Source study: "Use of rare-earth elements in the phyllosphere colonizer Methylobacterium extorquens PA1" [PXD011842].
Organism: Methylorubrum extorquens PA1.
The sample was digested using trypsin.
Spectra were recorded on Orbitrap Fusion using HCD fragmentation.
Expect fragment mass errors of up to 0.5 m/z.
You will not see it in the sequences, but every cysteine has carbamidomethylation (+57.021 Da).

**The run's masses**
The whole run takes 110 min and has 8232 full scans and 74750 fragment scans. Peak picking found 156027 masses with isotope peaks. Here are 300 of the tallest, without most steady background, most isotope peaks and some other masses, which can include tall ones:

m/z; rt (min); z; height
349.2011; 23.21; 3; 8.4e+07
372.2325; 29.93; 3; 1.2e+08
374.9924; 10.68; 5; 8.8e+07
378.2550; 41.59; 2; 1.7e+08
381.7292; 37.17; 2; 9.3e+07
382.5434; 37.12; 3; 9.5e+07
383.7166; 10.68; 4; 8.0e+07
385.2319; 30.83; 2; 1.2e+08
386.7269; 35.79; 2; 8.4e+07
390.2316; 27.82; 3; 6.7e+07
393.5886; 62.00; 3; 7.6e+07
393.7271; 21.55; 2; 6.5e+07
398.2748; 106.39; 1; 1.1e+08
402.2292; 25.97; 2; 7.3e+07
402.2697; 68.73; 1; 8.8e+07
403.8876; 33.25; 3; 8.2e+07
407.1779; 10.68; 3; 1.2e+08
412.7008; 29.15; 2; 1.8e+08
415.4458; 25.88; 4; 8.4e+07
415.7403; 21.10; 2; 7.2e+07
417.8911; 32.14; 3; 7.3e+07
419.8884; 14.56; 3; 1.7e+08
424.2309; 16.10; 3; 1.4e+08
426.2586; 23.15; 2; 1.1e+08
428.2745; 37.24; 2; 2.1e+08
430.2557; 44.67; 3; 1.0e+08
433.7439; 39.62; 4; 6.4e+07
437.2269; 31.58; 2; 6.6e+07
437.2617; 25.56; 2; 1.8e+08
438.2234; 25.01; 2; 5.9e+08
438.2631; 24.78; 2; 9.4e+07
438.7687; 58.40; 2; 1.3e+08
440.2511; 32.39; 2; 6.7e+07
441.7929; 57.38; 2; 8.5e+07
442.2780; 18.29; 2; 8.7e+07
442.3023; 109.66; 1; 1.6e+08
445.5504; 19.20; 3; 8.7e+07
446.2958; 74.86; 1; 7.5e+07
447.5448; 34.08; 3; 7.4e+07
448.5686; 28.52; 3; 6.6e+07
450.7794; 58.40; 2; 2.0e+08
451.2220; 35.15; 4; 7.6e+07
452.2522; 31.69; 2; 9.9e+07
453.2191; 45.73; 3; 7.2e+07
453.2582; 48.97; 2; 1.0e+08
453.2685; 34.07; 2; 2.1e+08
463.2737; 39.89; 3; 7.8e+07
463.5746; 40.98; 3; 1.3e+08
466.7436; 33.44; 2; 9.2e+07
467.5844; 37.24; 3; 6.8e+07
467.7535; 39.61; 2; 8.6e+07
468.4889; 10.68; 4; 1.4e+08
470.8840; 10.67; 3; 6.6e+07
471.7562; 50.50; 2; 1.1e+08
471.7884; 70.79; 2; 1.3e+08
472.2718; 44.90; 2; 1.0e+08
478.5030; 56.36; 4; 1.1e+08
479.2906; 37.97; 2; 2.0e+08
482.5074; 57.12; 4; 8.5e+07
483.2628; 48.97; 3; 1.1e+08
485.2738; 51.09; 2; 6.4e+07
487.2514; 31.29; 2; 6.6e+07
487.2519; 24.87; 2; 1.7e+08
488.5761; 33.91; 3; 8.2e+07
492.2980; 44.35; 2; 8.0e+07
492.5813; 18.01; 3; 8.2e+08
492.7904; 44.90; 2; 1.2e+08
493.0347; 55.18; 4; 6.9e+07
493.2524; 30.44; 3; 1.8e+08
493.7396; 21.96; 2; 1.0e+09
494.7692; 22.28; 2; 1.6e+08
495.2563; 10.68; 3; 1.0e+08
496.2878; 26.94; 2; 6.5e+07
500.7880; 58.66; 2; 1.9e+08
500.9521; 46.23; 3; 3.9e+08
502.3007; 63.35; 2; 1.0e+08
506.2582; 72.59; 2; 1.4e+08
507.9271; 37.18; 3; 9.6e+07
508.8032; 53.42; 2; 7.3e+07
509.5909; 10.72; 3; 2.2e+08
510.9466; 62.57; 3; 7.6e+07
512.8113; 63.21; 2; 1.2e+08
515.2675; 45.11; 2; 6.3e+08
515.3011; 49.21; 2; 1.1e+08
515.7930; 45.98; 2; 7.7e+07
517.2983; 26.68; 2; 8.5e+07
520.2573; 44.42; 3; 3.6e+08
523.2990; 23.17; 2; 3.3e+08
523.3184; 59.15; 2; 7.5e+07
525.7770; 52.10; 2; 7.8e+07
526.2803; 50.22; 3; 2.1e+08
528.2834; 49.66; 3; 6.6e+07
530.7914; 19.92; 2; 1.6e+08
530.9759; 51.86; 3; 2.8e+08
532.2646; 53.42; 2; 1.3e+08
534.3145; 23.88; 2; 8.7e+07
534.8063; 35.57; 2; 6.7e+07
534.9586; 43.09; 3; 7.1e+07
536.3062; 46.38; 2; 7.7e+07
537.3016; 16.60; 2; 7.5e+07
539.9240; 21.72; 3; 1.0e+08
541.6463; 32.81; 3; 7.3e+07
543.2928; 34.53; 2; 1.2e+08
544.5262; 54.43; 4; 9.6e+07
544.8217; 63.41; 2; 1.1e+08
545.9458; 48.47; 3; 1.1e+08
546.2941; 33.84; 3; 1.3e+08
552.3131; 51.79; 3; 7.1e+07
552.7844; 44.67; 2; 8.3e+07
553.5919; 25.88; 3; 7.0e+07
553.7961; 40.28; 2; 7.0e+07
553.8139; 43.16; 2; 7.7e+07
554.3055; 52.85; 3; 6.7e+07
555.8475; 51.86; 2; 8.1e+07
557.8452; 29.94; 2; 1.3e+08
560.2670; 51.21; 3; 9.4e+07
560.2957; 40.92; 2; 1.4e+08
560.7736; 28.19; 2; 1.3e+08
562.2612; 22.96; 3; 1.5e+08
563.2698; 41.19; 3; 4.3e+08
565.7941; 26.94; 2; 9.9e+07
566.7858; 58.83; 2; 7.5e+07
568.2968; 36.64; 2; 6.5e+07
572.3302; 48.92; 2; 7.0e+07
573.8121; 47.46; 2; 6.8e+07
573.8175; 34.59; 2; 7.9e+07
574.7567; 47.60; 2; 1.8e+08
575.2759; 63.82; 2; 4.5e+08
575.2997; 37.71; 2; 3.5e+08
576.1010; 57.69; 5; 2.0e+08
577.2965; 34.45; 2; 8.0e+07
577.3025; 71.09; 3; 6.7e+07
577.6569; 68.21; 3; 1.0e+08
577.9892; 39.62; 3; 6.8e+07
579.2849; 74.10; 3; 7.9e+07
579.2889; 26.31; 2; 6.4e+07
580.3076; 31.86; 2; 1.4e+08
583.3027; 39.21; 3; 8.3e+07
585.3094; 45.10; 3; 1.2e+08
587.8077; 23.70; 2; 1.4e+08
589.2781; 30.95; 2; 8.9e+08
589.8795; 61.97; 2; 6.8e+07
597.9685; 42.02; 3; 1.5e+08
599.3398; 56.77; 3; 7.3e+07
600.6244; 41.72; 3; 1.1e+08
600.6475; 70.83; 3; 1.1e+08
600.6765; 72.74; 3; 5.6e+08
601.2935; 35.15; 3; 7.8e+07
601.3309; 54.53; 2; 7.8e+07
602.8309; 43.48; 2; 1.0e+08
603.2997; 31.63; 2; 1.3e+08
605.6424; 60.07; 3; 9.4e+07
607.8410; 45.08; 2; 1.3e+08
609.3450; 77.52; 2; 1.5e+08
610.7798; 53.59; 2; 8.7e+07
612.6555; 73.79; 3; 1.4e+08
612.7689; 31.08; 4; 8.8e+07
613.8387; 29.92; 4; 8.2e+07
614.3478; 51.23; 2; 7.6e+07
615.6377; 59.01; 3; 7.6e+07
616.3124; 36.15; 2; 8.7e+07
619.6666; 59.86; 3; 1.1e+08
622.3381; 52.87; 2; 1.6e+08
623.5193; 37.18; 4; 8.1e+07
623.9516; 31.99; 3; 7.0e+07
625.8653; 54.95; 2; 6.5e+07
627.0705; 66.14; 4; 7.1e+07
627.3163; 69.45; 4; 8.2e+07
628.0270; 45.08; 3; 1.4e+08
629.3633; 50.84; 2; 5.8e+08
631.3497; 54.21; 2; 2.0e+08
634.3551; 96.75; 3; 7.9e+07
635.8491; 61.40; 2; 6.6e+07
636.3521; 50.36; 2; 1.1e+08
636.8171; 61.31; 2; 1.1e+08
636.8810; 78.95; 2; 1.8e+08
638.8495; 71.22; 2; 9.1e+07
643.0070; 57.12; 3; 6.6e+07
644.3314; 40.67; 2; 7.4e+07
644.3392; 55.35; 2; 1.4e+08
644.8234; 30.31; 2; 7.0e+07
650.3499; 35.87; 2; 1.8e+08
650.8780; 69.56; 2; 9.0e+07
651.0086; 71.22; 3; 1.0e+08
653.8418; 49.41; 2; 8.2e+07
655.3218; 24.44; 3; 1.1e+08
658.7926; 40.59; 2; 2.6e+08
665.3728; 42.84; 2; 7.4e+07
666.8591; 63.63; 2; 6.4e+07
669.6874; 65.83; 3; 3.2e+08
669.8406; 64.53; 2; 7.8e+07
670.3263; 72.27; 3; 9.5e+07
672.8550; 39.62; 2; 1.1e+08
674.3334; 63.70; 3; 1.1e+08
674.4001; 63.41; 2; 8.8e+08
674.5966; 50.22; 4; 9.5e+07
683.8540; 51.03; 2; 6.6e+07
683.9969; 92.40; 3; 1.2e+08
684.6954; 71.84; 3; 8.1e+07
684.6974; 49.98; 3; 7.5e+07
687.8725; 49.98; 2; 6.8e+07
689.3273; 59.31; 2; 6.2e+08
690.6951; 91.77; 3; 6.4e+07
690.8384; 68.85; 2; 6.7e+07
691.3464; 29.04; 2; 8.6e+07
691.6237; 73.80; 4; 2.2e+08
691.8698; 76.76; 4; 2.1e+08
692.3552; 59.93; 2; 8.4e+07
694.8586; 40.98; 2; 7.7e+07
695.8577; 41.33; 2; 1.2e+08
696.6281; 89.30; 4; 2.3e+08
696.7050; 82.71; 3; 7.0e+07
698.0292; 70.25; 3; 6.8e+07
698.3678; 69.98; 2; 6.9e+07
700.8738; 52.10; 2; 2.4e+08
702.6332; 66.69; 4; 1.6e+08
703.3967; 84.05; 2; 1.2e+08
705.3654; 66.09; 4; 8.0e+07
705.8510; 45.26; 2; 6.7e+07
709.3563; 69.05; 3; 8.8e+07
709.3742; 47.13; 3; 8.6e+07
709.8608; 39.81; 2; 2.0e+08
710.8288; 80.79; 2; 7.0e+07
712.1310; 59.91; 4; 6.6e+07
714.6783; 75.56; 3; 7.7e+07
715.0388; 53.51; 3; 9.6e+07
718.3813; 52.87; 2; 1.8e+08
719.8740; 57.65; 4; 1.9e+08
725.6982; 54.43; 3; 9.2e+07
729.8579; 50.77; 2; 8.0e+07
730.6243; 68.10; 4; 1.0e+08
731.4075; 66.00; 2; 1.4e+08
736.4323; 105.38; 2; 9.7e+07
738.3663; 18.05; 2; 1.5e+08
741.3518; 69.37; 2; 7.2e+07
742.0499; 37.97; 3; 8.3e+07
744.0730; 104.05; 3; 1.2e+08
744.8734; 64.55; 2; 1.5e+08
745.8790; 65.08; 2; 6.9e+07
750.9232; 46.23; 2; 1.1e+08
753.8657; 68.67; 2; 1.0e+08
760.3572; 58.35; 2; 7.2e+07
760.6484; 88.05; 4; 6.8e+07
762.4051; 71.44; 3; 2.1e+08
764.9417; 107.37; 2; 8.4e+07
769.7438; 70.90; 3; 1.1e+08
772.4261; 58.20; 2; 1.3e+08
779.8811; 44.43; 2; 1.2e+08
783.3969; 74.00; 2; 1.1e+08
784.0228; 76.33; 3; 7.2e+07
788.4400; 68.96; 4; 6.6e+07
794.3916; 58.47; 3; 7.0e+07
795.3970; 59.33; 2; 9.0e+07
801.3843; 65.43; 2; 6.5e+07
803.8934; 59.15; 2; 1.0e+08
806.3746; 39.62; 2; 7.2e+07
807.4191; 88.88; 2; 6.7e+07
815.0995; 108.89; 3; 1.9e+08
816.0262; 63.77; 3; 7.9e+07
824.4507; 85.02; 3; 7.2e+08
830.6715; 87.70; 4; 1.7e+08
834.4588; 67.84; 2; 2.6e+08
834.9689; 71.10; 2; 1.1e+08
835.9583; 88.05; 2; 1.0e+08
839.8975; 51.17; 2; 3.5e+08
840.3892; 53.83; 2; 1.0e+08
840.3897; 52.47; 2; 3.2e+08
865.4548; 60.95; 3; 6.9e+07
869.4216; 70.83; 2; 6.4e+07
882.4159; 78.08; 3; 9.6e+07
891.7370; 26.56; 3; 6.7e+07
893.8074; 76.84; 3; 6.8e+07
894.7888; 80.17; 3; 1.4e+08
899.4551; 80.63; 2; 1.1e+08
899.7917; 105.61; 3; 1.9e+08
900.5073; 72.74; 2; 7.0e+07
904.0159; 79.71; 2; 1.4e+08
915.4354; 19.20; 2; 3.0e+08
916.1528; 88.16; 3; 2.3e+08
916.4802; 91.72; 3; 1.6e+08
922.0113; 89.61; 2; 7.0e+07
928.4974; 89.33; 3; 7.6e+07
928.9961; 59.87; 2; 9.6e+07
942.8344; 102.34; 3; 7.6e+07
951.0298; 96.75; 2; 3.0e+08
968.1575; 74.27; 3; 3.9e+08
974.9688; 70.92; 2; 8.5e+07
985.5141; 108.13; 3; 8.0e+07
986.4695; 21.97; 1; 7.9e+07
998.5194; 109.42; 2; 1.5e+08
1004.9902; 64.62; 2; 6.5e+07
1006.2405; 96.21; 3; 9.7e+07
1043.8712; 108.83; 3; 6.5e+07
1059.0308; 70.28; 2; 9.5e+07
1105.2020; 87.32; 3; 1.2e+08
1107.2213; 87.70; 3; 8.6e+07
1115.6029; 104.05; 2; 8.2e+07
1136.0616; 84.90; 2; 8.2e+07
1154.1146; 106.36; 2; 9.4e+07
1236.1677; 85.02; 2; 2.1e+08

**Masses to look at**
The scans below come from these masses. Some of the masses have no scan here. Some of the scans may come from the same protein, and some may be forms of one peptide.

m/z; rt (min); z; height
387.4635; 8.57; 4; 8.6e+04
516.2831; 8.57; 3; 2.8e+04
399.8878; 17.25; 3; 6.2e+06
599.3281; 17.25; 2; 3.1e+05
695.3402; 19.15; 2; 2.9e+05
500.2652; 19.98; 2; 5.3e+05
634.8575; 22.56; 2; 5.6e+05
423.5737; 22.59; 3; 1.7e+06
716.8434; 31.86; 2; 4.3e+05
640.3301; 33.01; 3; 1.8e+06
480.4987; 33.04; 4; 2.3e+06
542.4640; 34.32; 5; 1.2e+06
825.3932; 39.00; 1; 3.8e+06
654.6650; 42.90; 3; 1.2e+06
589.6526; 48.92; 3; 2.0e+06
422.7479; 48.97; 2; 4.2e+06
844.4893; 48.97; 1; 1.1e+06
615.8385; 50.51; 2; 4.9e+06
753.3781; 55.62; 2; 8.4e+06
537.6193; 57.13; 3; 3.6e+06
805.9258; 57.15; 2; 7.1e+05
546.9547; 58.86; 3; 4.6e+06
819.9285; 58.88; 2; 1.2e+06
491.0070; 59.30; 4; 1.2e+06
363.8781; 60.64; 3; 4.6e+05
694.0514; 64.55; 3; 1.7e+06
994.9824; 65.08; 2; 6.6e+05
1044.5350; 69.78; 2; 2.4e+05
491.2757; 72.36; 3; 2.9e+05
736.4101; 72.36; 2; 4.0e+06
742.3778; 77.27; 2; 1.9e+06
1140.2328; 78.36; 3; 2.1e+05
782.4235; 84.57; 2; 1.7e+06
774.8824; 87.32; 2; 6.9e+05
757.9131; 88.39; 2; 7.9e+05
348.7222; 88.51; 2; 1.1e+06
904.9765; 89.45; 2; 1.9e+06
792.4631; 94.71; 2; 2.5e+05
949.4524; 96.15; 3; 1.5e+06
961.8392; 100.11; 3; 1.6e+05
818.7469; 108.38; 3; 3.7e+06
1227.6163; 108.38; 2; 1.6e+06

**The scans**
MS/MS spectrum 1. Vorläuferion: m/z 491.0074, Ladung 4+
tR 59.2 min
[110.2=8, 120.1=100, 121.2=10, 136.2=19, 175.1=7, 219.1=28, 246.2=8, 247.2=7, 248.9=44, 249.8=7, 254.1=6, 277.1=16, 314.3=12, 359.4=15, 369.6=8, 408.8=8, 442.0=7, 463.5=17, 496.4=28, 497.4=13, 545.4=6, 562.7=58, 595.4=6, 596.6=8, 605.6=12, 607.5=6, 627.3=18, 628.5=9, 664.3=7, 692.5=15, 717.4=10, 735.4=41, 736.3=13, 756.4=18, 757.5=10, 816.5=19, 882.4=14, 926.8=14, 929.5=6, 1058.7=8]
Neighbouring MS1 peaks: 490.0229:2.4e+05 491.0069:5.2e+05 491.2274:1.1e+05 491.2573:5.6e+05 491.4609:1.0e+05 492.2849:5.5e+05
Proposed peptides: {"FEAARPSLYGLEMHLAR": "99%"}
Protein: non-specific serine/threonine protein kinase (TK0001_1349, A0A2N9AKQ6, Methylorubrum extorquens)
Peak labels: immonium H (110.2), immonium F (120.1), immonium Y (136.2), y1 (175.1), y2 (246.2), y4^2 (248.9), b2 (277.1), y5^2 (314.3), y3 (359.4), y4 (496.4), y9^2 (545.4), y15^3 (562.7), b16^3 (596.6), y16^3 (605.6), y5 (627.3), y5+i (628.5), y6 (756.4), y6+i (757.5), y8 (926.8)

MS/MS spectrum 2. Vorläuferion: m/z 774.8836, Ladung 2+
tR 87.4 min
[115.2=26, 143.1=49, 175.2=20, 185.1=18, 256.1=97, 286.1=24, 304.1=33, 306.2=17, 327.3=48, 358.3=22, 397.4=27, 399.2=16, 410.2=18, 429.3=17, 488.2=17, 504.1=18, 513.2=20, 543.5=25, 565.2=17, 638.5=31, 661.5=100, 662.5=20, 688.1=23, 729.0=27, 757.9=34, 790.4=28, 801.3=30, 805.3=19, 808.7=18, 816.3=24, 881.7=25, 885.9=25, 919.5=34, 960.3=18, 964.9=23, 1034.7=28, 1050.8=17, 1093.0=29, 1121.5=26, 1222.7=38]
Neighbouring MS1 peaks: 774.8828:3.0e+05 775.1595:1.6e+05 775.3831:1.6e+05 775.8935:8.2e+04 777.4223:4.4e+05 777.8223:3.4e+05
Proposed peptides: {"[Carbamyl]-VLATSDEEPFIER": "90%"}
Protein: Helix-turn-helix transcriptional regulator (BK022_13645, A0A1S1P4R0, Methylorubrum extorquens)
Peak labels: a1 (115.2), b1 (143.1), y1 (175.2), b2 (256.1), y2-18 (286.1), y2 (304.1), b3 (327.3), y3-18 (399.2), b4-18 (410.2), y11-18^2 (638.5), y5 (661.5), y5+i (662.5), y6 (790.4), y7 (919.5), y8 (1034.7), y9 (1121.5), y10 (1222.7)

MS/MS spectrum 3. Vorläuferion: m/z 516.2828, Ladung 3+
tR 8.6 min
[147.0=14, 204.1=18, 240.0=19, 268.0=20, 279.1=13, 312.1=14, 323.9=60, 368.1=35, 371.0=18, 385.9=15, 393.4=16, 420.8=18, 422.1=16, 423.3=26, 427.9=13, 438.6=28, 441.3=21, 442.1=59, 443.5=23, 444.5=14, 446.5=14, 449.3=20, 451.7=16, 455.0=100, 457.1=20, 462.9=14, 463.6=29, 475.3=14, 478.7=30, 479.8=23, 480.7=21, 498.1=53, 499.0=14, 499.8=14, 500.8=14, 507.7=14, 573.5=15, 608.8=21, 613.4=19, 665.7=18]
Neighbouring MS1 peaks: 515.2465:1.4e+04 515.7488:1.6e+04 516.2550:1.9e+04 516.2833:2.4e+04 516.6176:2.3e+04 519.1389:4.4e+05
Proposed peptides: {"LAHATKHNDVELAK": "90%"}
Protein: ATP-dependent Clp protease ATP-binding subunit ClpX (clpX, A9W5F6, Methylorubrum extorquens)
Peak labels: y1 (147.0), b4 (393.4), y8^2 (463.6), b11^2 (608.8), y11^2 (613.4), b12^2 (665.7)

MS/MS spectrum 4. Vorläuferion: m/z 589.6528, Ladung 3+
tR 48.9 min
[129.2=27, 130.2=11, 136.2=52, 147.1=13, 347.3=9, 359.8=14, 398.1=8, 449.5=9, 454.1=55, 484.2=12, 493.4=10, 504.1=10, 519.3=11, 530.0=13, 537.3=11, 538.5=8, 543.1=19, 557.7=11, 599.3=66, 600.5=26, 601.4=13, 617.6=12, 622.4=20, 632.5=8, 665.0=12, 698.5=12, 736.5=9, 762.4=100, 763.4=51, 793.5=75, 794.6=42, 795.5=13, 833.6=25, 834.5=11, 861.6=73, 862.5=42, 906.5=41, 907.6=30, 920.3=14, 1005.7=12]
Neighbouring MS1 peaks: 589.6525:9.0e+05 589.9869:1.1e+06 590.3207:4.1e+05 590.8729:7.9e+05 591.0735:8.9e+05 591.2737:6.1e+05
Proposed peptides: {"RVLDDYVIGQDFAKK": "99%"}
Protein: ATP-dependent Clp protease ATP-binding subunit ClpX (clpX, A9W5F6, Methylorubrum extorquens)
Peak labels: immonium Y (136.2), y1 (147.1), y8^2 (454.1), y4 (493.4), b5 (599.3), y6 (736.5), b6 (762.4), b6+i (763.4), y7 (793.5), y7+i (794.6), b7 (861.6), b7+i (862.5), y8 (906.5), y8+i (907.6), y9 (1005.7)

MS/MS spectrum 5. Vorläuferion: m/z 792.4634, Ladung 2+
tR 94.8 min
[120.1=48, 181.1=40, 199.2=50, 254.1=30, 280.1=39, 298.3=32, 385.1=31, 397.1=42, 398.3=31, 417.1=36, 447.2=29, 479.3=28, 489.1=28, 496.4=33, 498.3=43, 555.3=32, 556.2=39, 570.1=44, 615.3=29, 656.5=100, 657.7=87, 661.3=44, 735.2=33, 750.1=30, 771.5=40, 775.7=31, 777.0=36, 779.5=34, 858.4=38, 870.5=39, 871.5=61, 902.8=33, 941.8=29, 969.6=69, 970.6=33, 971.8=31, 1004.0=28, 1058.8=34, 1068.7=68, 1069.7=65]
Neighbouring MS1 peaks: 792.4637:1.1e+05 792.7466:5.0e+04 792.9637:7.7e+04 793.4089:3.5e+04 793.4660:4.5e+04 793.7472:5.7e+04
Proposed peptides: {"FAPTVVVVDPLSALR": "90%"}
Protein: non-specific serine/threonine protein kinase (TK0001_1349, A0A2N9AKQ6, Methylorubrum extorquens)
Peak labels: b3-18 (298.3), b4 (417.1), b5-18 (498.3), b6 (615.3), y6 (656.5), y7 (771.5), y8 (870.5), y9 (969.6), y9+i (970.6), y10 (1068.7)

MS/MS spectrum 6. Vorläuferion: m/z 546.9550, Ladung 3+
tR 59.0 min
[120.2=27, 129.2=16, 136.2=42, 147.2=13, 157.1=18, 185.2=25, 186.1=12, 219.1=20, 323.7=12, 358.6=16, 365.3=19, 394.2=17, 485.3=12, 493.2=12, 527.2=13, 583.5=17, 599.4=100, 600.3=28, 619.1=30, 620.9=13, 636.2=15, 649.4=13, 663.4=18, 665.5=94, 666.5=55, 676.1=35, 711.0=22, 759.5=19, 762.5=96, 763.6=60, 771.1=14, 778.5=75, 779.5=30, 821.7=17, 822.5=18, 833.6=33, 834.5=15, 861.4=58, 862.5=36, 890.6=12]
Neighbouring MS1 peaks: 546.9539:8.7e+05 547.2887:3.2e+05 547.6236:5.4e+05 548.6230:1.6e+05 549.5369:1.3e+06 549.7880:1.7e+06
Against scan 4, this peptide measures about 128.09 Da lighter. Recurring here: that scan's b5, b6, b7 and y1. Moved by the same mass: scan 4's y4 to 365.3 (y3 here), y7 to 665.5 (y6 here), y8 to 778.5 (y7 here).
Proposed peptides: {"RVLDDYVIGQDFAK": "99%"}
Protein: ATP-dependent Clp protease ATP-binding subunit ClpX (clpX, A9W5F6, Methylorubrum extorquens)
Peak labels: immonium F (120.2), immonium Y (136.2), y1 (147.2), b3^2 (185.2), y3 (365.3), b5 (599.4), b5+i (600.3), y11^2 (636.2), y6 (665.5), b6 (762.5), b6+i (763.6), y7 (778.5), y7+i (779.5), b7 (861.4), b7+i (862.5)

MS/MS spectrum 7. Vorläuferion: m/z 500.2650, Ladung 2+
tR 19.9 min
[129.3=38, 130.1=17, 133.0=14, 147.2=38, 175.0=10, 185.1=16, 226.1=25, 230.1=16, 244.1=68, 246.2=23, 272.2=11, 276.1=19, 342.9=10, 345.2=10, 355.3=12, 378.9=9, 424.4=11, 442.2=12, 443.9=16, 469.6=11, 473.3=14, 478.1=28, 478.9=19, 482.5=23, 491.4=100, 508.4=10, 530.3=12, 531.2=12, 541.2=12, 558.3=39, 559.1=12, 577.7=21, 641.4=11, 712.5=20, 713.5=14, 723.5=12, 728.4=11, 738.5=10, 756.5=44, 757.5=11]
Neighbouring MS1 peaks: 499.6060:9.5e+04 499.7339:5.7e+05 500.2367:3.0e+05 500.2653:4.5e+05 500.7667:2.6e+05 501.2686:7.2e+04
Proposed peptides: {"[Carbamyl]-SRDGVPTPK": "70%", "something else": "30%"}
Protein: ATP-dependent Clp protease ATP-binding subunit ClpX (clpX, A9W5F6, Methylorubrum extorquens), if the peptide is right
Peak labels: y1-18 (129.3), y1 (147.2), y2 (244.1), y3 (345.2), y4-18 (424.4), y4 or b4-17 (442.2), parent-18^2 (491.4), y5 or b5-17 (541.2), b5 (558.3), b5+i (559.1), b7-18 (738.5), b7 (756.5), b7+i (757.5)

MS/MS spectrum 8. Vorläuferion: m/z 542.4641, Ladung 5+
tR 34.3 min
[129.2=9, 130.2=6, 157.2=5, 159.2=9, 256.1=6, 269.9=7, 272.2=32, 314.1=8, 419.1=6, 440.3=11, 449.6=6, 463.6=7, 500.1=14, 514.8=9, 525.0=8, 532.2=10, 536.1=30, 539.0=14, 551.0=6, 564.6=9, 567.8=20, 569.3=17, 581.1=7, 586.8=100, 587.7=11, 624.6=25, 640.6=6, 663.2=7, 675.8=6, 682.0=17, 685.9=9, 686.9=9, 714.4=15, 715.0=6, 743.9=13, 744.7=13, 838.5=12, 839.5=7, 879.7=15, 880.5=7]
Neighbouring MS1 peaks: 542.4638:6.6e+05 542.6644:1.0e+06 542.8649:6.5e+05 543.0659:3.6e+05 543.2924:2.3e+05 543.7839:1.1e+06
Proposed peptides: {"SPAPSEPGDIGSGWDKEKPSREEPR": "98%"}
Protein: Uncharacterized protein (TK0001_5205, A0A1P8QK16, Methylorubrum extorquens)
Peak labels: immonium W (159.2), b3 (256.1), y2 (272.2), b5 (440.3), y8^2 (500.1), y9^2 (564.6), b13-18^2 or y14^3 (567.8), b6 (569.3), y15^3 (586.8), y16^3 (624.6), y18^3 (682.0), y11^2 (685.9), y19^3 (714.4), b9 (838.5), b9+i (839.5), y15^2 (879.7)

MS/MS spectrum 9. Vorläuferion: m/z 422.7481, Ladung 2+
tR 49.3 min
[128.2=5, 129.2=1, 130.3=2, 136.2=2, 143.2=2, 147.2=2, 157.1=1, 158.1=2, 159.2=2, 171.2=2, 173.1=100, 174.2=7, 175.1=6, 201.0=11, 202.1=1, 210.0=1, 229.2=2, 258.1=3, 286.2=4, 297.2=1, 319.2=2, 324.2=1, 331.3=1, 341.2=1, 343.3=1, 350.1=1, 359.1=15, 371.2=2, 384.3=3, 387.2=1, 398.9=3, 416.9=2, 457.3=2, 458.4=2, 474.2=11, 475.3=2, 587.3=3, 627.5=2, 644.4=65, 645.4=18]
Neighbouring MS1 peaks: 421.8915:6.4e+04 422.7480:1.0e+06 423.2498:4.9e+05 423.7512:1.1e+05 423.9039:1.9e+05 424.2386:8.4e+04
Proposed peptides: {"SIGLDLAR": "99%"}
Protein: non-specific serine/threonine protein kinase (TK0001_1349, A0A2N9AKQ6, Methylorubrum extorquens)
Peak labels: a2 (173.1), b2 (201.0), b3 (258.1), y3 (359.1), b4 (371.2), y4 (474.2), y4+i (475.3), y5 (587.3), y6 (644.4), y6+i (645.4)

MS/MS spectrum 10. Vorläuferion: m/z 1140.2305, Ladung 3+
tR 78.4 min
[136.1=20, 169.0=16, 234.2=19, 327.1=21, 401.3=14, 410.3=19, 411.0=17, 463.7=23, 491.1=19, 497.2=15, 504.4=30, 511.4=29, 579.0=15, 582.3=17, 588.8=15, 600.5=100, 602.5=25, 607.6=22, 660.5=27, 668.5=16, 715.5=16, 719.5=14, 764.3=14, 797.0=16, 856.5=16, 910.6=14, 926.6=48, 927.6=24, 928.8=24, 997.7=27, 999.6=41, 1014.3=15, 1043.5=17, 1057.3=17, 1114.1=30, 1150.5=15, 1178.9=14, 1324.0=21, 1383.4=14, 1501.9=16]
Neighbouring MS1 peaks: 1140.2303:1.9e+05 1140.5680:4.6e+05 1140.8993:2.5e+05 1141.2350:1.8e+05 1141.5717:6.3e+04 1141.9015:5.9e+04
Proposed peptides: no confident match

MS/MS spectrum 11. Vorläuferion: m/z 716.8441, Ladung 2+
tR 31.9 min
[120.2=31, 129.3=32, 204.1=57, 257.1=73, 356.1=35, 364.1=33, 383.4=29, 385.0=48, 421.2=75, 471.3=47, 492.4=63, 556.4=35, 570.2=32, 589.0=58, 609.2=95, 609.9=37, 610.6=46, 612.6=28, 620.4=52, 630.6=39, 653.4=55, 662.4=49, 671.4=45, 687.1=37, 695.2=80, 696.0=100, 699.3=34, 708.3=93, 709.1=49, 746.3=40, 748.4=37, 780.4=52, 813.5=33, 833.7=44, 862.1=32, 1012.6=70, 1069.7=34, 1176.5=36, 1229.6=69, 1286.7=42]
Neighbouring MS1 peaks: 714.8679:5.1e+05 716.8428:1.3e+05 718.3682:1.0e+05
Proposed peptides: {"[Carbamyl]-GRPSLVCGAAGCGK": "45%", "something else": "55%"}
Protein: non-specific serine/threonine protein kinase (TK0001_1349, A0A2N9AKQ6, Methylorubrum extorquens), if the peptide is right
Peak labels: y2 (204.1), b2 (257.1), y3 (364.1), y4 (421.2), y5 (492.4), y12^2 (589.0), y7 (620.4), b6 (653.4), parent-18^2 (708.3), y8 (780.4), b7 (813.5), b10 (1012.6), b11 (1069.7), y12 (1176.5), b12 (1229.6), b13 (1286.7)

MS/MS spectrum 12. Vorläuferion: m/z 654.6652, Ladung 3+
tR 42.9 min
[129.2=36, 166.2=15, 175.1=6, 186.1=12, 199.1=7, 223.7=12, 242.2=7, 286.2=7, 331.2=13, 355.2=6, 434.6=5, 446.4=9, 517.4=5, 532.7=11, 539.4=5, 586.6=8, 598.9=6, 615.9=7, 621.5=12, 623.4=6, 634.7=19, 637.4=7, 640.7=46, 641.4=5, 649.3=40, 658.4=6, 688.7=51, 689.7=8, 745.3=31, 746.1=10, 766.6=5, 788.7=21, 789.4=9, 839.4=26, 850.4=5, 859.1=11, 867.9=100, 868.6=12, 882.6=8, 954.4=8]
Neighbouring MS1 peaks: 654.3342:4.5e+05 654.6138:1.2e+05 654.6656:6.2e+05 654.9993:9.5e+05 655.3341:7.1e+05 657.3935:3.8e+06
Proposed peptides: {"[Carbamyl]-GKGTSIGFGASVQAPDDRR": "45%", "GK[Carbamyl]GTSIGFGASVQAPDDRR": "40%"}
Protein: ATP-dependent Clp protease ATP-binding subunit ClpX (clpX, A9W5F6, Methylorubrum extorquens)
Peak labels (best match): y2^2 (166.2), y1 (175.1), y3^2 (223.7), b3 (286.2), y2 (331.2), y3 (446.4), y11^2 (586.6), y18^3 (621.5), y5-17 (641.4), y5 (658.4), y13^2 (688.7), y14^2 (745.3), y15^2 (788.7), y7-18 or y16^2 (839.4), y17^2 (867.9)

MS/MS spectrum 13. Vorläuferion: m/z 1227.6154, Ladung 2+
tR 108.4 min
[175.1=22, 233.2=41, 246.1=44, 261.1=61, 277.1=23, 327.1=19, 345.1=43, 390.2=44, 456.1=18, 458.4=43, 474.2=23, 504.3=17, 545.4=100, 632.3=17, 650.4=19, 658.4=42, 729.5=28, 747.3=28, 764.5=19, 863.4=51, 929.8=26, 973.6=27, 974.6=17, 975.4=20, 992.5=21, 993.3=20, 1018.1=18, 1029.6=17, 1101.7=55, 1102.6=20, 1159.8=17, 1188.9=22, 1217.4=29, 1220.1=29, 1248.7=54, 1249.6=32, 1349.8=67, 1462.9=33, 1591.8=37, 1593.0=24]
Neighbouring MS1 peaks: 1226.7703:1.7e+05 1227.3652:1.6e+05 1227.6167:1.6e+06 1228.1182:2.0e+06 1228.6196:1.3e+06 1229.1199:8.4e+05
Proposed peptides: {"LFEMENVELTFQDEALSLVAR": "99%"}
Protein: ATP-dependent Clp protease ATP-binding subunit ClpX (clpX, A9W5F6, Methylorubrum extorquens)
Peak labels: y1 (175.1), a2 (233.2), y2 (246.1), b2 (261.1), y3 (345.1), b3 (390.2), y4 (458.4), b4-17 (504.3), y5 (545.4), b5-18 (632.3), b5 (650.4), y6 (658.4), y7 (729.5), b6-17 (747.3), b6 (764.5), b7 (863.4), y9 (973.6), y9+i (974.6), b8-17 (975.4), b8 (992.5), y10 (1101.7), y10+i (1102.6), y11 (1248.7), y11+i (1249.6), y12 (1349.8), y13 (1462.9), y14 (1591.8), y14+i (1593.0)

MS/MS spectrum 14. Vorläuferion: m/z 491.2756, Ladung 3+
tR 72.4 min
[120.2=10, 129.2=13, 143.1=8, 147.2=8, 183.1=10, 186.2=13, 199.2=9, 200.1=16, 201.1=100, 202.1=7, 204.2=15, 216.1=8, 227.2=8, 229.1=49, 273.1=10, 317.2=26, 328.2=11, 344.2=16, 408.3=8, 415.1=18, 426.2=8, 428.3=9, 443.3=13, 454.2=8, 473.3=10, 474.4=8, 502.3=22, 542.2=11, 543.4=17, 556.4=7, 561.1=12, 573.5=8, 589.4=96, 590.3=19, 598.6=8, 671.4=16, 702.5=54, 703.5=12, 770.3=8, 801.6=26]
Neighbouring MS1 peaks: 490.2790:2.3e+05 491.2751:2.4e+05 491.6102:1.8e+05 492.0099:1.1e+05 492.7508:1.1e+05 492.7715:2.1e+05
Proposed peptides: {"DLVSGAQVLSGQLGK": "99%"}
Protein: Helix-turn-helix transcriptional regulator (BK022_13645, A0A1S1P4R0, Methylorubrum extorquens)
Peak labels: y1-18 (129.2), y1 (147.2), y2-18 (186.2), a2 (201.1), y2 (204.2), b2 (229.1), y3 (317.2), b3 (328.2), b4 (415.1), y4-17 (428.3), b5-18 (454.2), y5 (502.3), b6 (543.4), y6 (589.4), y6+i (590.3), b7 (671.4), y7 (702.5), y7+i (703.5), b8 (770.3), y8 (801.6)

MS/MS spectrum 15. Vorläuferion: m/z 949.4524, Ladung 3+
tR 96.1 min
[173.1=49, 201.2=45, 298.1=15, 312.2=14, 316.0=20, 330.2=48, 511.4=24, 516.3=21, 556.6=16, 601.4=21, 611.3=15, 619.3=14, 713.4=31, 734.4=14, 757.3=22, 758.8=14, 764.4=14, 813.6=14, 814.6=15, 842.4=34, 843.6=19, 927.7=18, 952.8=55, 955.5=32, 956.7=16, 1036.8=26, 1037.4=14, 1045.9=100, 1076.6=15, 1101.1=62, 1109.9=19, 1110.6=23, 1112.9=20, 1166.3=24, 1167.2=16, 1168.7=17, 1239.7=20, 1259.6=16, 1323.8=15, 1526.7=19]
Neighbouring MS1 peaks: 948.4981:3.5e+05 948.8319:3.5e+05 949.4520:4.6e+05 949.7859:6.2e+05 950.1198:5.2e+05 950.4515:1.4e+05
Proposed peptides: {"TVEWLQWYDVTADAGGVLESDAHQR": "99%"}
Protein: Helix-turn-helix transcriptional regulator (BK022_13645, A0A1S1P4R0, Methylorubrum extorquens)
Peak labels: a2 (173.1), b2 (201.2), b3-18 (312.2), b3 (330.2), y4 (511.4), b4 (516.3), y10^2 (556.6), a5 (601.4), y6 (713.4), b6 (757.3), y15^2 (764.4), y16^2 (813.6), y7 (842.4), y7+i (843.6), y18^2 (952.8), y8 (955.5), y19-18^2 (1036.8), y19^2 (1045.9), y20^2 (1109.9), y21^2 (1166.3), b21^2 or y11 (1168.7), y12 (1239.7), y23^2 (1323.8), y15 (1526.7)

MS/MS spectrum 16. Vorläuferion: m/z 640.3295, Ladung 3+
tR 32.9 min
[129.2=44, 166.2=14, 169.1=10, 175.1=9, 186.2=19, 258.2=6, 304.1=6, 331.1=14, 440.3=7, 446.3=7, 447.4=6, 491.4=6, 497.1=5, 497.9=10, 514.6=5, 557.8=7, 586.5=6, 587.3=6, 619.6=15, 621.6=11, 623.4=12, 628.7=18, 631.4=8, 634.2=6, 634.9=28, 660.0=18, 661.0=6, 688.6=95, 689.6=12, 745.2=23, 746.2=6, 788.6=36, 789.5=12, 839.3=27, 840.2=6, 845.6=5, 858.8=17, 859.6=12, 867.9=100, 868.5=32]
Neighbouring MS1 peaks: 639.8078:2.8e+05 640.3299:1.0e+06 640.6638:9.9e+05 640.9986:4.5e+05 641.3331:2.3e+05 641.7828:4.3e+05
Proposed peptides: {"GKGTSIGFGASVQAPDDRR": "99%"}
Protein: ATP-dependent Clp protease ATP-binding subunit ClpX (clpX, A9W5F6, Methylorubrum extorquens)
Peak labels: y2^2 (166.2), b2-17 (169.1), y1 (175.1), b2 (186.2), y2 (331.1), y12^3 (440.3), y3 (446.3), y14^3 (497.1), y10^2 (557.8), y11^2 (586.5), y18^3 (621.6), b14^2 (631.4), y12^2 (660.0), y13^2 (688.6), y14^2 (745.2), y15^2 (788.6), y7-18 or y16^2 (839.3), y17^2 (867.9)

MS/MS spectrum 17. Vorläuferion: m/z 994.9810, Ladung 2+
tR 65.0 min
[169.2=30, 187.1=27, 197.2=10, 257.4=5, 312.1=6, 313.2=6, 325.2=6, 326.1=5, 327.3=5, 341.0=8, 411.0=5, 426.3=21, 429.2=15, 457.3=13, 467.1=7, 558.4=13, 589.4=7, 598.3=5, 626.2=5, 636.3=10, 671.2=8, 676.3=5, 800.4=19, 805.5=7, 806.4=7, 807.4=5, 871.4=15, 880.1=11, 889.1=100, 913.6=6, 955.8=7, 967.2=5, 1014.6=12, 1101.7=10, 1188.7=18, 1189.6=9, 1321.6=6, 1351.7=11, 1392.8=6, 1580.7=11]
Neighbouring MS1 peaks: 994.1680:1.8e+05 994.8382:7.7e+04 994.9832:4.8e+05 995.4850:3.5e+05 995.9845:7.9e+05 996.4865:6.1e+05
Proposed peptides: no peptide assigned

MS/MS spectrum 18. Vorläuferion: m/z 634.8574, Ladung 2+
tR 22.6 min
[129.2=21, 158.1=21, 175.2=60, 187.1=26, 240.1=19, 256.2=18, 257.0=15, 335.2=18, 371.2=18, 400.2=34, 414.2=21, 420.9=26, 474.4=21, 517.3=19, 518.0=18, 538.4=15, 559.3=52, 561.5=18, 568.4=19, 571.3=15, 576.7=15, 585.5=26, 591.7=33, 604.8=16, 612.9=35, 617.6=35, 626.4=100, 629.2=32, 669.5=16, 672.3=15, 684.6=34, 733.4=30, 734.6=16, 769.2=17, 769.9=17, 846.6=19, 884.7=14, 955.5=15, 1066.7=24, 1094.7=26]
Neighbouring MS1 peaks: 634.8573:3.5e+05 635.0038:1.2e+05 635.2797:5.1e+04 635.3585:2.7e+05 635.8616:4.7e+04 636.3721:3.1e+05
Proposed peptides: {"NAGGERPLVTVR": "90%"}
Protein: Uncharacterized protein (BK022_03240, A0A1S1PB00, Methylorubrum extorquens)
Peak labels: a2 or y1-17 (158.1), y1 (175.2), y2-18 (256.2), y7^2 (420.9), y4 (474.4), b6-17 (568.4), b6 (585.5), y6 (684.6), y10-17 or a11 (1066.7), b11 (1094.7)

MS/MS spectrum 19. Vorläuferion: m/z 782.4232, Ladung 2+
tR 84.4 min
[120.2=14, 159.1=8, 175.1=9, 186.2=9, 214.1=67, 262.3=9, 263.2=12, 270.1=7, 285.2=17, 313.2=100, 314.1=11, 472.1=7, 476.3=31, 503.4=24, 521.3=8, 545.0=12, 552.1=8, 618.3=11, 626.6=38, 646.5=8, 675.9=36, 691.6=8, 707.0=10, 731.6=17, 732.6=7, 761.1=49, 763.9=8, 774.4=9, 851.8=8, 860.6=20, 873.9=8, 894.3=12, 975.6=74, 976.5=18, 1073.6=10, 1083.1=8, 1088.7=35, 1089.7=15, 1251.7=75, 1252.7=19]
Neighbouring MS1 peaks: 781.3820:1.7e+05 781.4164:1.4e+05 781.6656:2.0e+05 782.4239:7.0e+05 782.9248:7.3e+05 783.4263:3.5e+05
Proposed peptides: {"[Carbamyl]-GIVYIDEIDKISR": "85%", "something else": "15%"}
Protein: ATP-dependent Clp protease ATP-binding subunit ClpX (clpX, A9W5F6, Methylorubrum extorquens)
Peak labels: y1 (175.1), a2 (186.2), b2 (214.1), y2 (262.3), a3 (285.2), b3 (313.2), b4 (476.3), y4 (503.4), y9^2 (545.0), y5 (618.3), y10^2 (626.6), y11^2 (675.9), y6 (731.6), y7 (860.6), y8 (975.6), y8+i (976.5), y9 (1088.7), y9+i (1089.7), y10 (1251.7), y10+i (1252.7)

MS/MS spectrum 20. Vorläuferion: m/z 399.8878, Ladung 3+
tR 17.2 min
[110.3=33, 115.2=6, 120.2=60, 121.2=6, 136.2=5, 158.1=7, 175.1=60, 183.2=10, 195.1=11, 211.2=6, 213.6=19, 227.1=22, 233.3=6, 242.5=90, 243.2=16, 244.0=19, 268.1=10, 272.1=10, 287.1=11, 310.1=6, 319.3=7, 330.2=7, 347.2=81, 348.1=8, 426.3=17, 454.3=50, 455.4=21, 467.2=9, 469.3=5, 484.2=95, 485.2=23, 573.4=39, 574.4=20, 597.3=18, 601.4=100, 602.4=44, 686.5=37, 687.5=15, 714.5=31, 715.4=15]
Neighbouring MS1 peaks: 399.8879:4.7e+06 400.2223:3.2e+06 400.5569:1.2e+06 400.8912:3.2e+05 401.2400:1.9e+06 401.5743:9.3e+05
Proposed peptides: {"SRPLFIHGDR": "99%"}
Protein: ATP-dependent Clp protease ATP-binding subunit ClpX (clpX, A9W5F6, Methylorubrum extorquens)
Peak labels: immonium H (110.3), immonium F (120.2), y1-17 (158.1), y1 (175.1), b2-17 (227.1), b2 (244.0), y2-18 (272.1), y3-17 (330.2), y3 (347.2), b7^2 or a4 (426.3), b4 (454.3), b4+i (455.4), y4-17 (467.2), y4 (484.2), y4+i (485.2), y5 (597.3), b5 (601.4), b5+i (602.4), b6 (714.5), b6+i (715.4)

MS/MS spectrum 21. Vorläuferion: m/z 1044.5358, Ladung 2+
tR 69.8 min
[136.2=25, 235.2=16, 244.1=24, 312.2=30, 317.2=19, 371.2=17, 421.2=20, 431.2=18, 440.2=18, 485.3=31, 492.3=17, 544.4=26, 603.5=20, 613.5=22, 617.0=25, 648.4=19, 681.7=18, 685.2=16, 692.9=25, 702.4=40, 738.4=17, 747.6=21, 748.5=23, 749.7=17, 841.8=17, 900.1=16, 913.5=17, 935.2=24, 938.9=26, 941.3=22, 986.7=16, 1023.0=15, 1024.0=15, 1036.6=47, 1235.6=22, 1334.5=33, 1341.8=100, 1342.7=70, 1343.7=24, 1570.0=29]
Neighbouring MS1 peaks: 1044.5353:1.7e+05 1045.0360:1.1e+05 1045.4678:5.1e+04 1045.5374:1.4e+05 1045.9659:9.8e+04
Proposed peptides: {"YVTGVNLPVDGGLTASN[Deamidated]GQPK": "70%", "YVTGVNLPVDGGLTASNGQ[Deamidated]PK": "5%", "something else": "25%"}
Protein: SDR family oxidoreductase (KEC54_07635, A0AAX3WIL1, Methylorubrum extorquens), if the peptide is right
Peak labels (best match): a2 (235.2), y2 (244.1), b4 (421.2), a5 (492.3), y5 (544.4), y6-18 (613.5), y7 (702.4), b7 (747.6), y19^2 (913.5), y14 (1341.8), y14+i (1342.7)

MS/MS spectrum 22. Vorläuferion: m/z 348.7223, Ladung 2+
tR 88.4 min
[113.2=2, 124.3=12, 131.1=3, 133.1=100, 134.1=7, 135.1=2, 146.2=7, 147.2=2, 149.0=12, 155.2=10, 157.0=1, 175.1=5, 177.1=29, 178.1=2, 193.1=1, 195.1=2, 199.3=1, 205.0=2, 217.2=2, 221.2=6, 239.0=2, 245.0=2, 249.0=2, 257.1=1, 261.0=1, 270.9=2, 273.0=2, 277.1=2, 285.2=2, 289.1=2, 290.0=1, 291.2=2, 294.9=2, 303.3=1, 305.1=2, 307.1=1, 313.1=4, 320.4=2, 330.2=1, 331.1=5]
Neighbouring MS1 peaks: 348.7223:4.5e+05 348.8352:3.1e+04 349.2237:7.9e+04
Proposed peptides: no peptide assigned

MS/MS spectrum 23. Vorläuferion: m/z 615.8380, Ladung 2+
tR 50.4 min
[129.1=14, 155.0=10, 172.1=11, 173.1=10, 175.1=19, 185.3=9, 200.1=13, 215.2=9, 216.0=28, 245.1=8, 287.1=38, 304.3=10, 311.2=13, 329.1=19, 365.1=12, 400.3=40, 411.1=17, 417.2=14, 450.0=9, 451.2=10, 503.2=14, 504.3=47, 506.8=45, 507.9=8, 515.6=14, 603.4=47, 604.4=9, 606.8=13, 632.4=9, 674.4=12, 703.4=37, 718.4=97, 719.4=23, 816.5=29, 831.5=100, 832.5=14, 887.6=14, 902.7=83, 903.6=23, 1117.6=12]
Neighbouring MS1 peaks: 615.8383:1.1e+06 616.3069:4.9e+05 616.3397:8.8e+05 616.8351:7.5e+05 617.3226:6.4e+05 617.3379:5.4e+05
Proposed peptides: {"LSQALDVSIER": "99%"}
Protein: Helix-turn-helix transcriptional regulator (BK022_13645, A0A1S1P4R0, Methylorubrum extorquens)
Peak labels: y1 (175.1), y2-17 (287.1), y2 (304.3), b3-18 (311.2), b3 (329.1), b4 (400.3), y3 (417.2), y4 (504.3), y9-18^2 (506.8), y5 (603.4), y5+i (604.4), parent-18^2 (606.8), y6 (718.4), y6+i (719.4), y7 (831.5), y7+i (832.5), y8 (902.7), y8+i (903.6), y10 (1117.6)

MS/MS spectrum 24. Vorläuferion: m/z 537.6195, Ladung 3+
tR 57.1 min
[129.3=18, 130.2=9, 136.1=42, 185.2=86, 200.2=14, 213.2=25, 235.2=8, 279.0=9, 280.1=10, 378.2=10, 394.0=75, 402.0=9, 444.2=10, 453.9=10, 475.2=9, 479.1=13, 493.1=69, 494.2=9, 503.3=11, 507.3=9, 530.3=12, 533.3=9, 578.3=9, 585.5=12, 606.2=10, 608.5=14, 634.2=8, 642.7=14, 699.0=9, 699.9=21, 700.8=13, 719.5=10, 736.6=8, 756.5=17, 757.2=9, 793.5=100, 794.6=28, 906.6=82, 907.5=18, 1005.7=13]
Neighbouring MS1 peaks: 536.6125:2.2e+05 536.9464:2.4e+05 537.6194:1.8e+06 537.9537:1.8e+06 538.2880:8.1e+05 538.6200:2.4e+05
Compared with scan 4, this peptide measures about 156.10 Da lighter. Recurring here: that scan's y6, y7, y8, y8^2 and y9. Shifted by that mass: scan 4's b6 to 606.2 (b5 here).
Proposed peptides: {"VLDDYVIGQDFAKK": "99%"}
Protein: ATP-dependent Clp protease ATP-binding subunit ClpX (clpX, A9W5F6, Methylorubrum extorquens)
Peak labels: immonium Y (136.1), a2 (185.2), b2 (213.2), y8^2 (453.9), y9^2 (503.3), a5 (578.3), b5 (606.2), y5 (608.5), y11^2 (642.7), y12^2 (699.9), y6-17 (719.5), y6 (736.6), y13^2 (756.5), y7 (793.5), y7+i (794.6), y8 (906.6), y8+i (907.5), y9 (1005.7)

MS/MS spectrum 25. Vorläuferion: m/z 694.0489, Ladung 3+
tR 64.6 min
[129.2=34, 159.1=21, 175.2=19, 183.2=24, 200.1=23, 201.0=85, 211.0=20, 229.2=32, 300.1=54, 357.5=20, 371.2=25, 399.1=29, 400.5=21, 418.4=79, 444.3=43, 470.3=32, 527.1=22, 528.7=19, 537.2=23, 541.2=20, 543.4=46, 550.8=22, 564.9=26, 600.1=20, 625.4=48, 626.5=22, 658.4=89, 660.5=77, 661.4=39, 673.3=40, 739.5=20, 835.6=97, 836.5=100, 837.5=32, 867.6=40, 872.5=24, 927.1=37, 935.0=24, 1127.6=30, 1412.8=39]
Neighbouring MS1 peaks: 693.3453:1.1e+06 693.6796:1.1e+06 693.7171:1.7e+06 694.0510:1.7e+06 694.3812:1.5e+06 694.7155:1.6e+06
Proposed peptides: no peptide assigned

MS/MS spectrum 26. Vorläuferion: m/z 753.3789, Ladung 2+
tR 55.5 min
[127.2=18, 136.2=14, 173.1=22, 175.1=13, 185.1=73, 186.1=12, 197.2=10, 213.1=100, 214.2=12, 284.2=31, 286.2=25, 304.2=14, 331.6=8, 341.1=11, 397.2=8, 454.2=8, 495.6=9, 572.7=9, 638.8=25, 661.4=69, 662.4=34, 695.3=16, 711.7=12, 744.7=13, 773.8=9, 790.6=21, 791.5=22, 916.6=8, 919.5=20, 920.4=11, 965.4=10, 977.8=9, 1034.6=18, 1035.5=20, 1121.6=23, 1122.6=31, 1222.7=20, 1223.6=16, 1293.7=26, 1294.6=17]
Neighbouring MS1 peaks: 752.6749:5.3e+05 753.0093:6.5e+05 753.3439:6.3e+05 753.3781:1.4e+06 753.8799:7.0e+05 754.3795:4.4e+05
Relative to scan 2, the neutral mass is about 43.01 Da lighter. Shared peaks include that scan's y1, y2, y5, y6, y7, y8, y9 and y10. Moved by the same mass: scan 2's b2 to 213.1, b3 to 284.2.
Proposed peptides: {"VLATSDEEPFIER": "99%"}
Protein: Helix-turn-helix transcriptional regulator (BK022_13645, A0A1S1P4R0, Methylorubrum extorquens)
Peak labels: y1 (175.1), a2 (185.1), b2 (213.1), b3 (284.2), y2-18 (286.2), y2 (304.2), b5-18 (454.2), y5 (661.4), y5+i (662.4), parent-18^2 (744.7), y6 (790.6), y7 (919.5), y7+i (920.4), y8 (1034.6), y9 (1121.6), y10 (1222.7), y10+i (1223.6), y11 (1293.7), y11+i (1294.6)

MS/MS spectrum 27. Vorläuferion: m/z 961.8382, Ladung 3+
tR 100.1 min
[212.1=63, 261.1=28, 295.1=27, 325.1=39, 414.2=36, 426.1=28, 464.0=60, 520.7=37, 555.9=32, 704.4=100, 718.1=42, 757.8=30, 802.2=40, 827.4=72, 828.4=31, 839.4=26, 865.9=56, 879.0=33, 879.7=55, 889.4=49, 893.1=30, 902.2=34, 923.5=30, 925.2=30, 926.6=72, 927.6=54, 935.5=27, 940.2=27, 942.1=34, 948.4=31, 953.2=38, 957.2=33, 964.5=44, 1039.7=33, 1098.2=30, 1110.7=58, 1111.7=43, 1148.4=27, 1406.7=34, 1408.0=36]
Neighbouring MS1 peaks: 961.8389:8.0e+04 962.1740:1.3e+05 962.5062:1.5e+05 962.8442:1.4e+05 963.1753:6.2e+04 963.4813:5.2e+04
Proposed peptides: no peptide assigned

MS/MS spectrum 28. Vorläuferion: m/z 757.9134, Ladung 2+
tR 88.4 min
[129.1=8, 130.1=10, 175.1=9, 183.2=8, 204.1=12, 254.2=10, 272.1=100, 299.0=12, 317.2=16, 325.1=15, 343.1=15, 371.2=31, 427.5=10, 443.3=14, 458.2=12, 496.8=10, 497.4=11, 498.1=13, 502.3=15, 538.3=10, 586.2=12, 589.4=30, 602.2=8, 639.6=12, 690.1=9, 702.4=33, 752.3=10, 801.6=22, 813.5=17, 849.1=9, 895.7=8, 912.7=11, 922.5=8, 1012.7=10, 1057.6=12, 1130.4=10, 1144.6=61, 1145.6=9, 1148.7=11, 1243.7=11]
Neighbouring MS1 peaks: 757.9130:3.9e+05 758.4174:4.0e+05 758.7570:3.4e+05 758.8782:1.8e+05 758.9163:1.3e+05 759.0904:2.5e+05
Against scan 14, the neutral mass is about 43.01 Da heavier. Recurring here: that scan's y2, y3, y5, y6 and y7. Shifted by that mass: scan 14's b2 to 272.1, b3 to 371.2, b4 to 458.2, b6 to 586.2, b8 to 813.5.
Proposed peptides: {"[Carbamyl]-DLVSGAQVLSGQLGK": "85%", "something else": "15%"}
Protein: Helix-turn-helix transcriptional regulator (BK022_13645, A0A1S1P4R0, Methylorubrum extorquens)
Peak labels: y1-18 (129.1), y1-17 (130.1), y2 (204.1), b2-18 (254.2), b2 (272.1), y3 (317.2), a3 (343.1), b3 (371.2), b4 (458.2), y5 (502.3), b6 (586.2), y6 (589.4), y7 (702.4), b8 (813.5), y11 (1057.6), y12 (1144.6), y12+i (1145.6), y13 (1243.7)

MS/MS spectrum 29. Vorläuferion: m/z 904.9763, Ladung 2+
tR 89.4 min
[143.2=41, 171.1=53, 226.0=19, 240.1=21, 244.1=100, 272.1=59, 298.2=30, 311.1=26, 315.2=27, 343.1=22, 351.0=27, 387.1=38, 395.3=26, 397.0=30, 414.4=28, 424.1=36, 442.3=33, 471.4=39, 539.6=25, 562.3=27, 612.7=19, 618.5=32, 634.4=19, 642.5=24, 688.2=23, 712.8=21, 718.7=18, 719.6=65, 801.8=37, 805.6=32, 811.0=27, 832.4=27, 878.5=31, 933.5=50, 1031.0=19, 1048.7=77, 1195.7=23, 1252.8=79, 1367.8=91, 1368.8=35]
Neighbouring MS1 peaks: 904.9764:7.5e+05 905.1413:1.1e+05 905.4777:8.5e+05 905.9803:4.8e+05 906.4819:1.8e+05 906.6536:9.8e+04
Proposed peptides: {"VATGIDGFDTITFGGLPK": "99%"}
Protein: non-specific serine/threonine protein kinase (TK0001_1349, A0A2N9AKQ6, Methylorubrum extorquens)
Peak labels: a2 (143.2), b2 (171.1), y2 or a3 (244.1), b3 (272.1), b4-18 (311.1), y4 (414.4), b5 (442.3), y5 (471.4), b6-18 (539.6), y6 (618.5), y7 (719.6), y16-18^2 (811.0), y8 (832.4), y9 (933.5), y10 (1048.7), y11 (1195.7), y12 (1252.8), y13 (1367.8), y13+i (1368.8)

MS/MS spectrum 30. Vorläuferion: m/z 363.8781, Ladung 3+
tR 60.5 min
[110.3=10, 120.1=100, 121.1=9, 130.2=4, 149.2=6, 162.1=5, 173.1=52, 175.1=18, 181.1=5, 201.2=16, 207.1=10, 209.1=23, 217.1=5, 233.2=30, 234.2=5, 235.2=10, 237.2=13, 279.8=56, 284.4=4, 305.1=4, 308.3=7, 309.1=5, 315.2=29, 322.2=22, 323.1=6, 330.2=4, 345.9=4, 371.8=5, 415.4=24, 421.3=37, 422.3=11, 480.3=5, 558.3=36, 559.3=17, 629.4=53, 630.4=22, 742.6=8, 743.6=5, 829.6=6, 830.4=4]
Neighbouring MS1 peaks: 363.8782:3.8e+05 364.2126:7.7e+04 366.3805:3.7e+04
Proposed peptides: {"LFSLAHVFR": "99%"}
Protein: EF-P lysine aminoacylase GenX (BK022_25730, A0A1S1P1V8, Methylorubrum extorquens)
Peak labels: immonium H (110.3), immonium F (120.1), y1 (175.1), a2 (233.2), y4^2 (279.8), y5^2 (315.2), y2 (322.2), b3-18 (330.2), y6^2 (371.8), y7^2 (415.4), y3 (421.3), y3+i (422.3), y4 (558.3), y4+i (559.3), y5 (629.4), y5+i (630.4), y6 (742.6), y7 (829.6), y7+i (830.4)

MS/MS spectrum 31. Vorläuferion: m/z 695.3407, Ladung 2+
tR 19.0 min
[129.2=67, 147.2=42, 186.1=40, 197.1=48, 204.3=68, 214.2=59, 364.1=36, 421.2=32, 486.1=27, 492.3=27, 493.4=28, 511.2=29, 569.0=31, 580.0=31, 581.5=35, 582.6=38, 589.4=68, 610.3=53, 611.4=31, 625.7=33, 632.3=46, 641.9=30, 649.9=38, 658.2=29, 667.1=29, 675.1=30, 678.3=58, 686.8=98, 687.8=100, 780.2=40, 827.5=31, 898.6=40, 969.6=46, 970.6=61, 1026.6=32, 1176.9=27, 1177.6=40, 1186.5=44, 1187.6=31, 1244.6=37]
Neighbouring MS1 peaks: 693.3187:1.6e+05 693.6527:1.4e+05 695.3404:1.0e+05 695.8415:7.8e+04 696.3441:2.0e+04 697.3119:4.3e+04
Proposed peptides: {"GRPSLVCGAAGCGK": "99%"}
Protein: non-specific serine/threonine protein kinase (TK0001_1349, A0A2N9AKQ6, Methylorubrum extorquens)
Peak labels: y1-18 (129.2), y1 (147.2), a2 (186.1), b2-17 (197.1), y2 (204.3), b2 (214.2), y3 (364.1), y4 (421.2), y5 (492.3), b5-18 (493.4), b5 (511.2), b6 (610.3), y13-18^2 (658.2), y13^2 (667.1), parent-18^2 (686.8), y8 (780.2), b8 (827.5), b9 (898.6), b10 (969.6), b11 (1026.6), y12 (1176.9), b12 (1186.5), b12+i (1187.6)

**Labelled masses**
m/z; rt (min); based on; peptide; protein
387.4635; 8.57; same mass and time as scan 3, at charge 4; LAHATKHNDVELAK; clpX
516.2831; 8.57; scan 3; LAHATKHNDVELAK; clpX
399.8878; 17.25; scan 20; SRPLFIHGDR; clpX
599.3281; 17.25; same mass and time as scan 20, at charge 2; SRPLFIHGDR; clpX
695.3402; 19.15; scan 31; GRPSLVCGAAGCGK; non-specific serine/threonine protein kinase (A0A2N9AKQ6)
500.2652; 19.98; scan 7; [Carbamyl]-SRDGVPTPK (uncertain); clpX, if the peptide is right
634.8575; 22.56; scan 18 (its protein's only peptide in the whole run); NAGGERPLVTVR; Uncharacterized protein (A0A1S1PB00) (rests on one peptide)
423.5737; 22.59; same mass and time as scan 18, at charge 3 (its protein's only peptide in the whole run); NAGGERPLVTVR; Uncharacterized protein (A0A1S1PB00) (rests on one peptide)
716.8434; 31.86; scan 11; [Carbamyl]-GRPSLVCGAAGCGK (only a guess); non-specific serine/threonine protein kinase (A0A2N9AKQ6), if the peptide is right
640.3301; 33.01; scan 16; GKGTSIGFGASVQAPDDRR; clpX
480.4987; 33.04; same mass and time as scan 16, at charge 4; GKGTSIGFGASVQAPDDRR; clpX
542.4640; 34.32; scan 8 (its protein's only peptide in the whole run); SPAPSEPGDIGSGWDKEKPSREEPR; Uncharacterized protein (A0A1P8QK16) (rests on one peptide)
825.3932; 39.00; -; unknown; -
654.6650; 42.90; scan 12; [Carbamyl]-GKGTSIGFGASVQAPDDRR (site uncertain); clpX
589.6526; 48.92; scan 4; RVLDDYVIGQDFAKK; clpX
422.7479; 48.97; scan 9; SIGLDLAR; non-specific serine/threonine protein kinase (A0A2N9AKQ6)
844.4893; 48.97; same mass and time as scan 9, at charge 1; SIGLDLAR; non-specific serine/threonine protein kinase (A0A2N9AKQ6)
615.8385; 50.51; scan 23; LSQALDVSIER; Helix-turn-helix transcriptional regulator (A0A1S1P4R0)
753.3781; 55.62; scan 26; VLATSDEEPFIER; Helix-turn-helix transcriptional regulator (A0A1S1P4R0)
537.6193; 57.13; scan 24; VLDDYVIGQDFAKK; clpX
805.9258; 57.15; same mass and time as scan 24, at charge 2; VLDDYVIGQDFAKK; clpX
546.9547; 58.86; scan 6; RVLDDYVIGQDFAK; clpX
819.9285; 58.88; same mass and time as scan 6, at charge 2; RVLDDYVIGQDFAK; clpX
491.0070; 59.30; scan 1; FEAARPSLYGLEMHLAR; non-specific serine/threonine protein kinase (A0A2N9AKQ6)
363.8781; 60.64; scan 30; LFSLAHVFR; EF-P lysine aminoacylase GenX (A0A1S1P1V8)
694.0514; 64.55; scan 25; unknown; -
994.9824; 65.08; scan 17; unknown; -
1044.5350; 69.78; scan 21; YVTGVNLPVDGGLTASN[Deamidated]GQPK (uncertain); SDR family oxidoreductase (A0AAX3WIL1), if the peptide is right
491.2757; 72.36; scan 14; DLVSGAQVLSGQLGK; Helix-turn-helix transcriptional regulator (A0A1S1P4R0)
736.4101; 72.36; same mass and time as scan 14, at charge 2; DLVSGAQVLSGQLGK; Helix-turn-helix transcriptional regulator (A0A1S1P4R0)
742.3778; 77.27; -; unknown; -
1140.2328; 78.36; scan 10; unknown; -
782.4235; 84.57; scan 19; [Carbamyl]-GIVYIDEIDKISR; clpX
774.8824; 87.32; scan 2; [Carbamyl]-VLATSDEEPFIER; Helix-turn-helix transcriptional regulator (A0A1S1P4R0)
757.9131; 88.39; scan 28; [Carbamyl]-DLVSGAQVLSGQLGK; Helix-turn-helix transcriptional regulator (A0A1S1P4R0)
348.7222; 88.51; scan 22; unknown; -
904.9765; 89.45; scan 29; VATGIDGFDTITFGGLPK; non-specific serine/threonine protein kinase (A0A2N9AKQ6)
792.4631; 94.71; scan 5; FAPTVVVVDPLSALR; non-specific serine/threonine protein kinase (A0A2N9AKQ6)
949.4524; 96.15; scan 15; TVEWLQWYDVTADAGGVLESDAHQR; Helix-turn-helix transcriptional regulator (A0A1S1P4R0)
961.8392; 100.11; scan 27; unknown; -
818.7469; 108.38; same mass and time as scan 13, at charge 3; LFEMENVELTFQDEALSLVAR; clpX
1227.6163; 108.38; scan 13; LFEMENVELTFQDEALSLVAR; clpX

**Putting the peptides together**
- Scans 1, 5, 9, 29 and 31: 5 peptides of non-specific serine/threonine protein kinase (TK0001_1349, A0A2N9AKQ6, Methylorubrum extorquens). These scans cover residues 30-61, 338-345, 354-370 and 378-392 of its 579 residues. Scan 11 may belong here too.
- Scans 2, 14, 15, 23, 26 and 28: 4 peptides of Helix-turn-helix transcriptional regulator (BK022_13645, A0A1S1P4R0, Methylorubrum extorquens). These scans cover residues 15-29, 74-97 and 123-147 of its 209 residues.
- Scans 3, 4, 6, 12, 13, 16, 19, 20 and 24: 8 peptides of ATP-dependent Clp protease ATP-binding subunit ClpX (clpX, A9W5F6, Methylorubrum extorquens). These scans cover residues 71-85, 98-111, 178-190, 261-279, 337-357 and 404-413 of its 423 residues. Scan 7 may belong here too.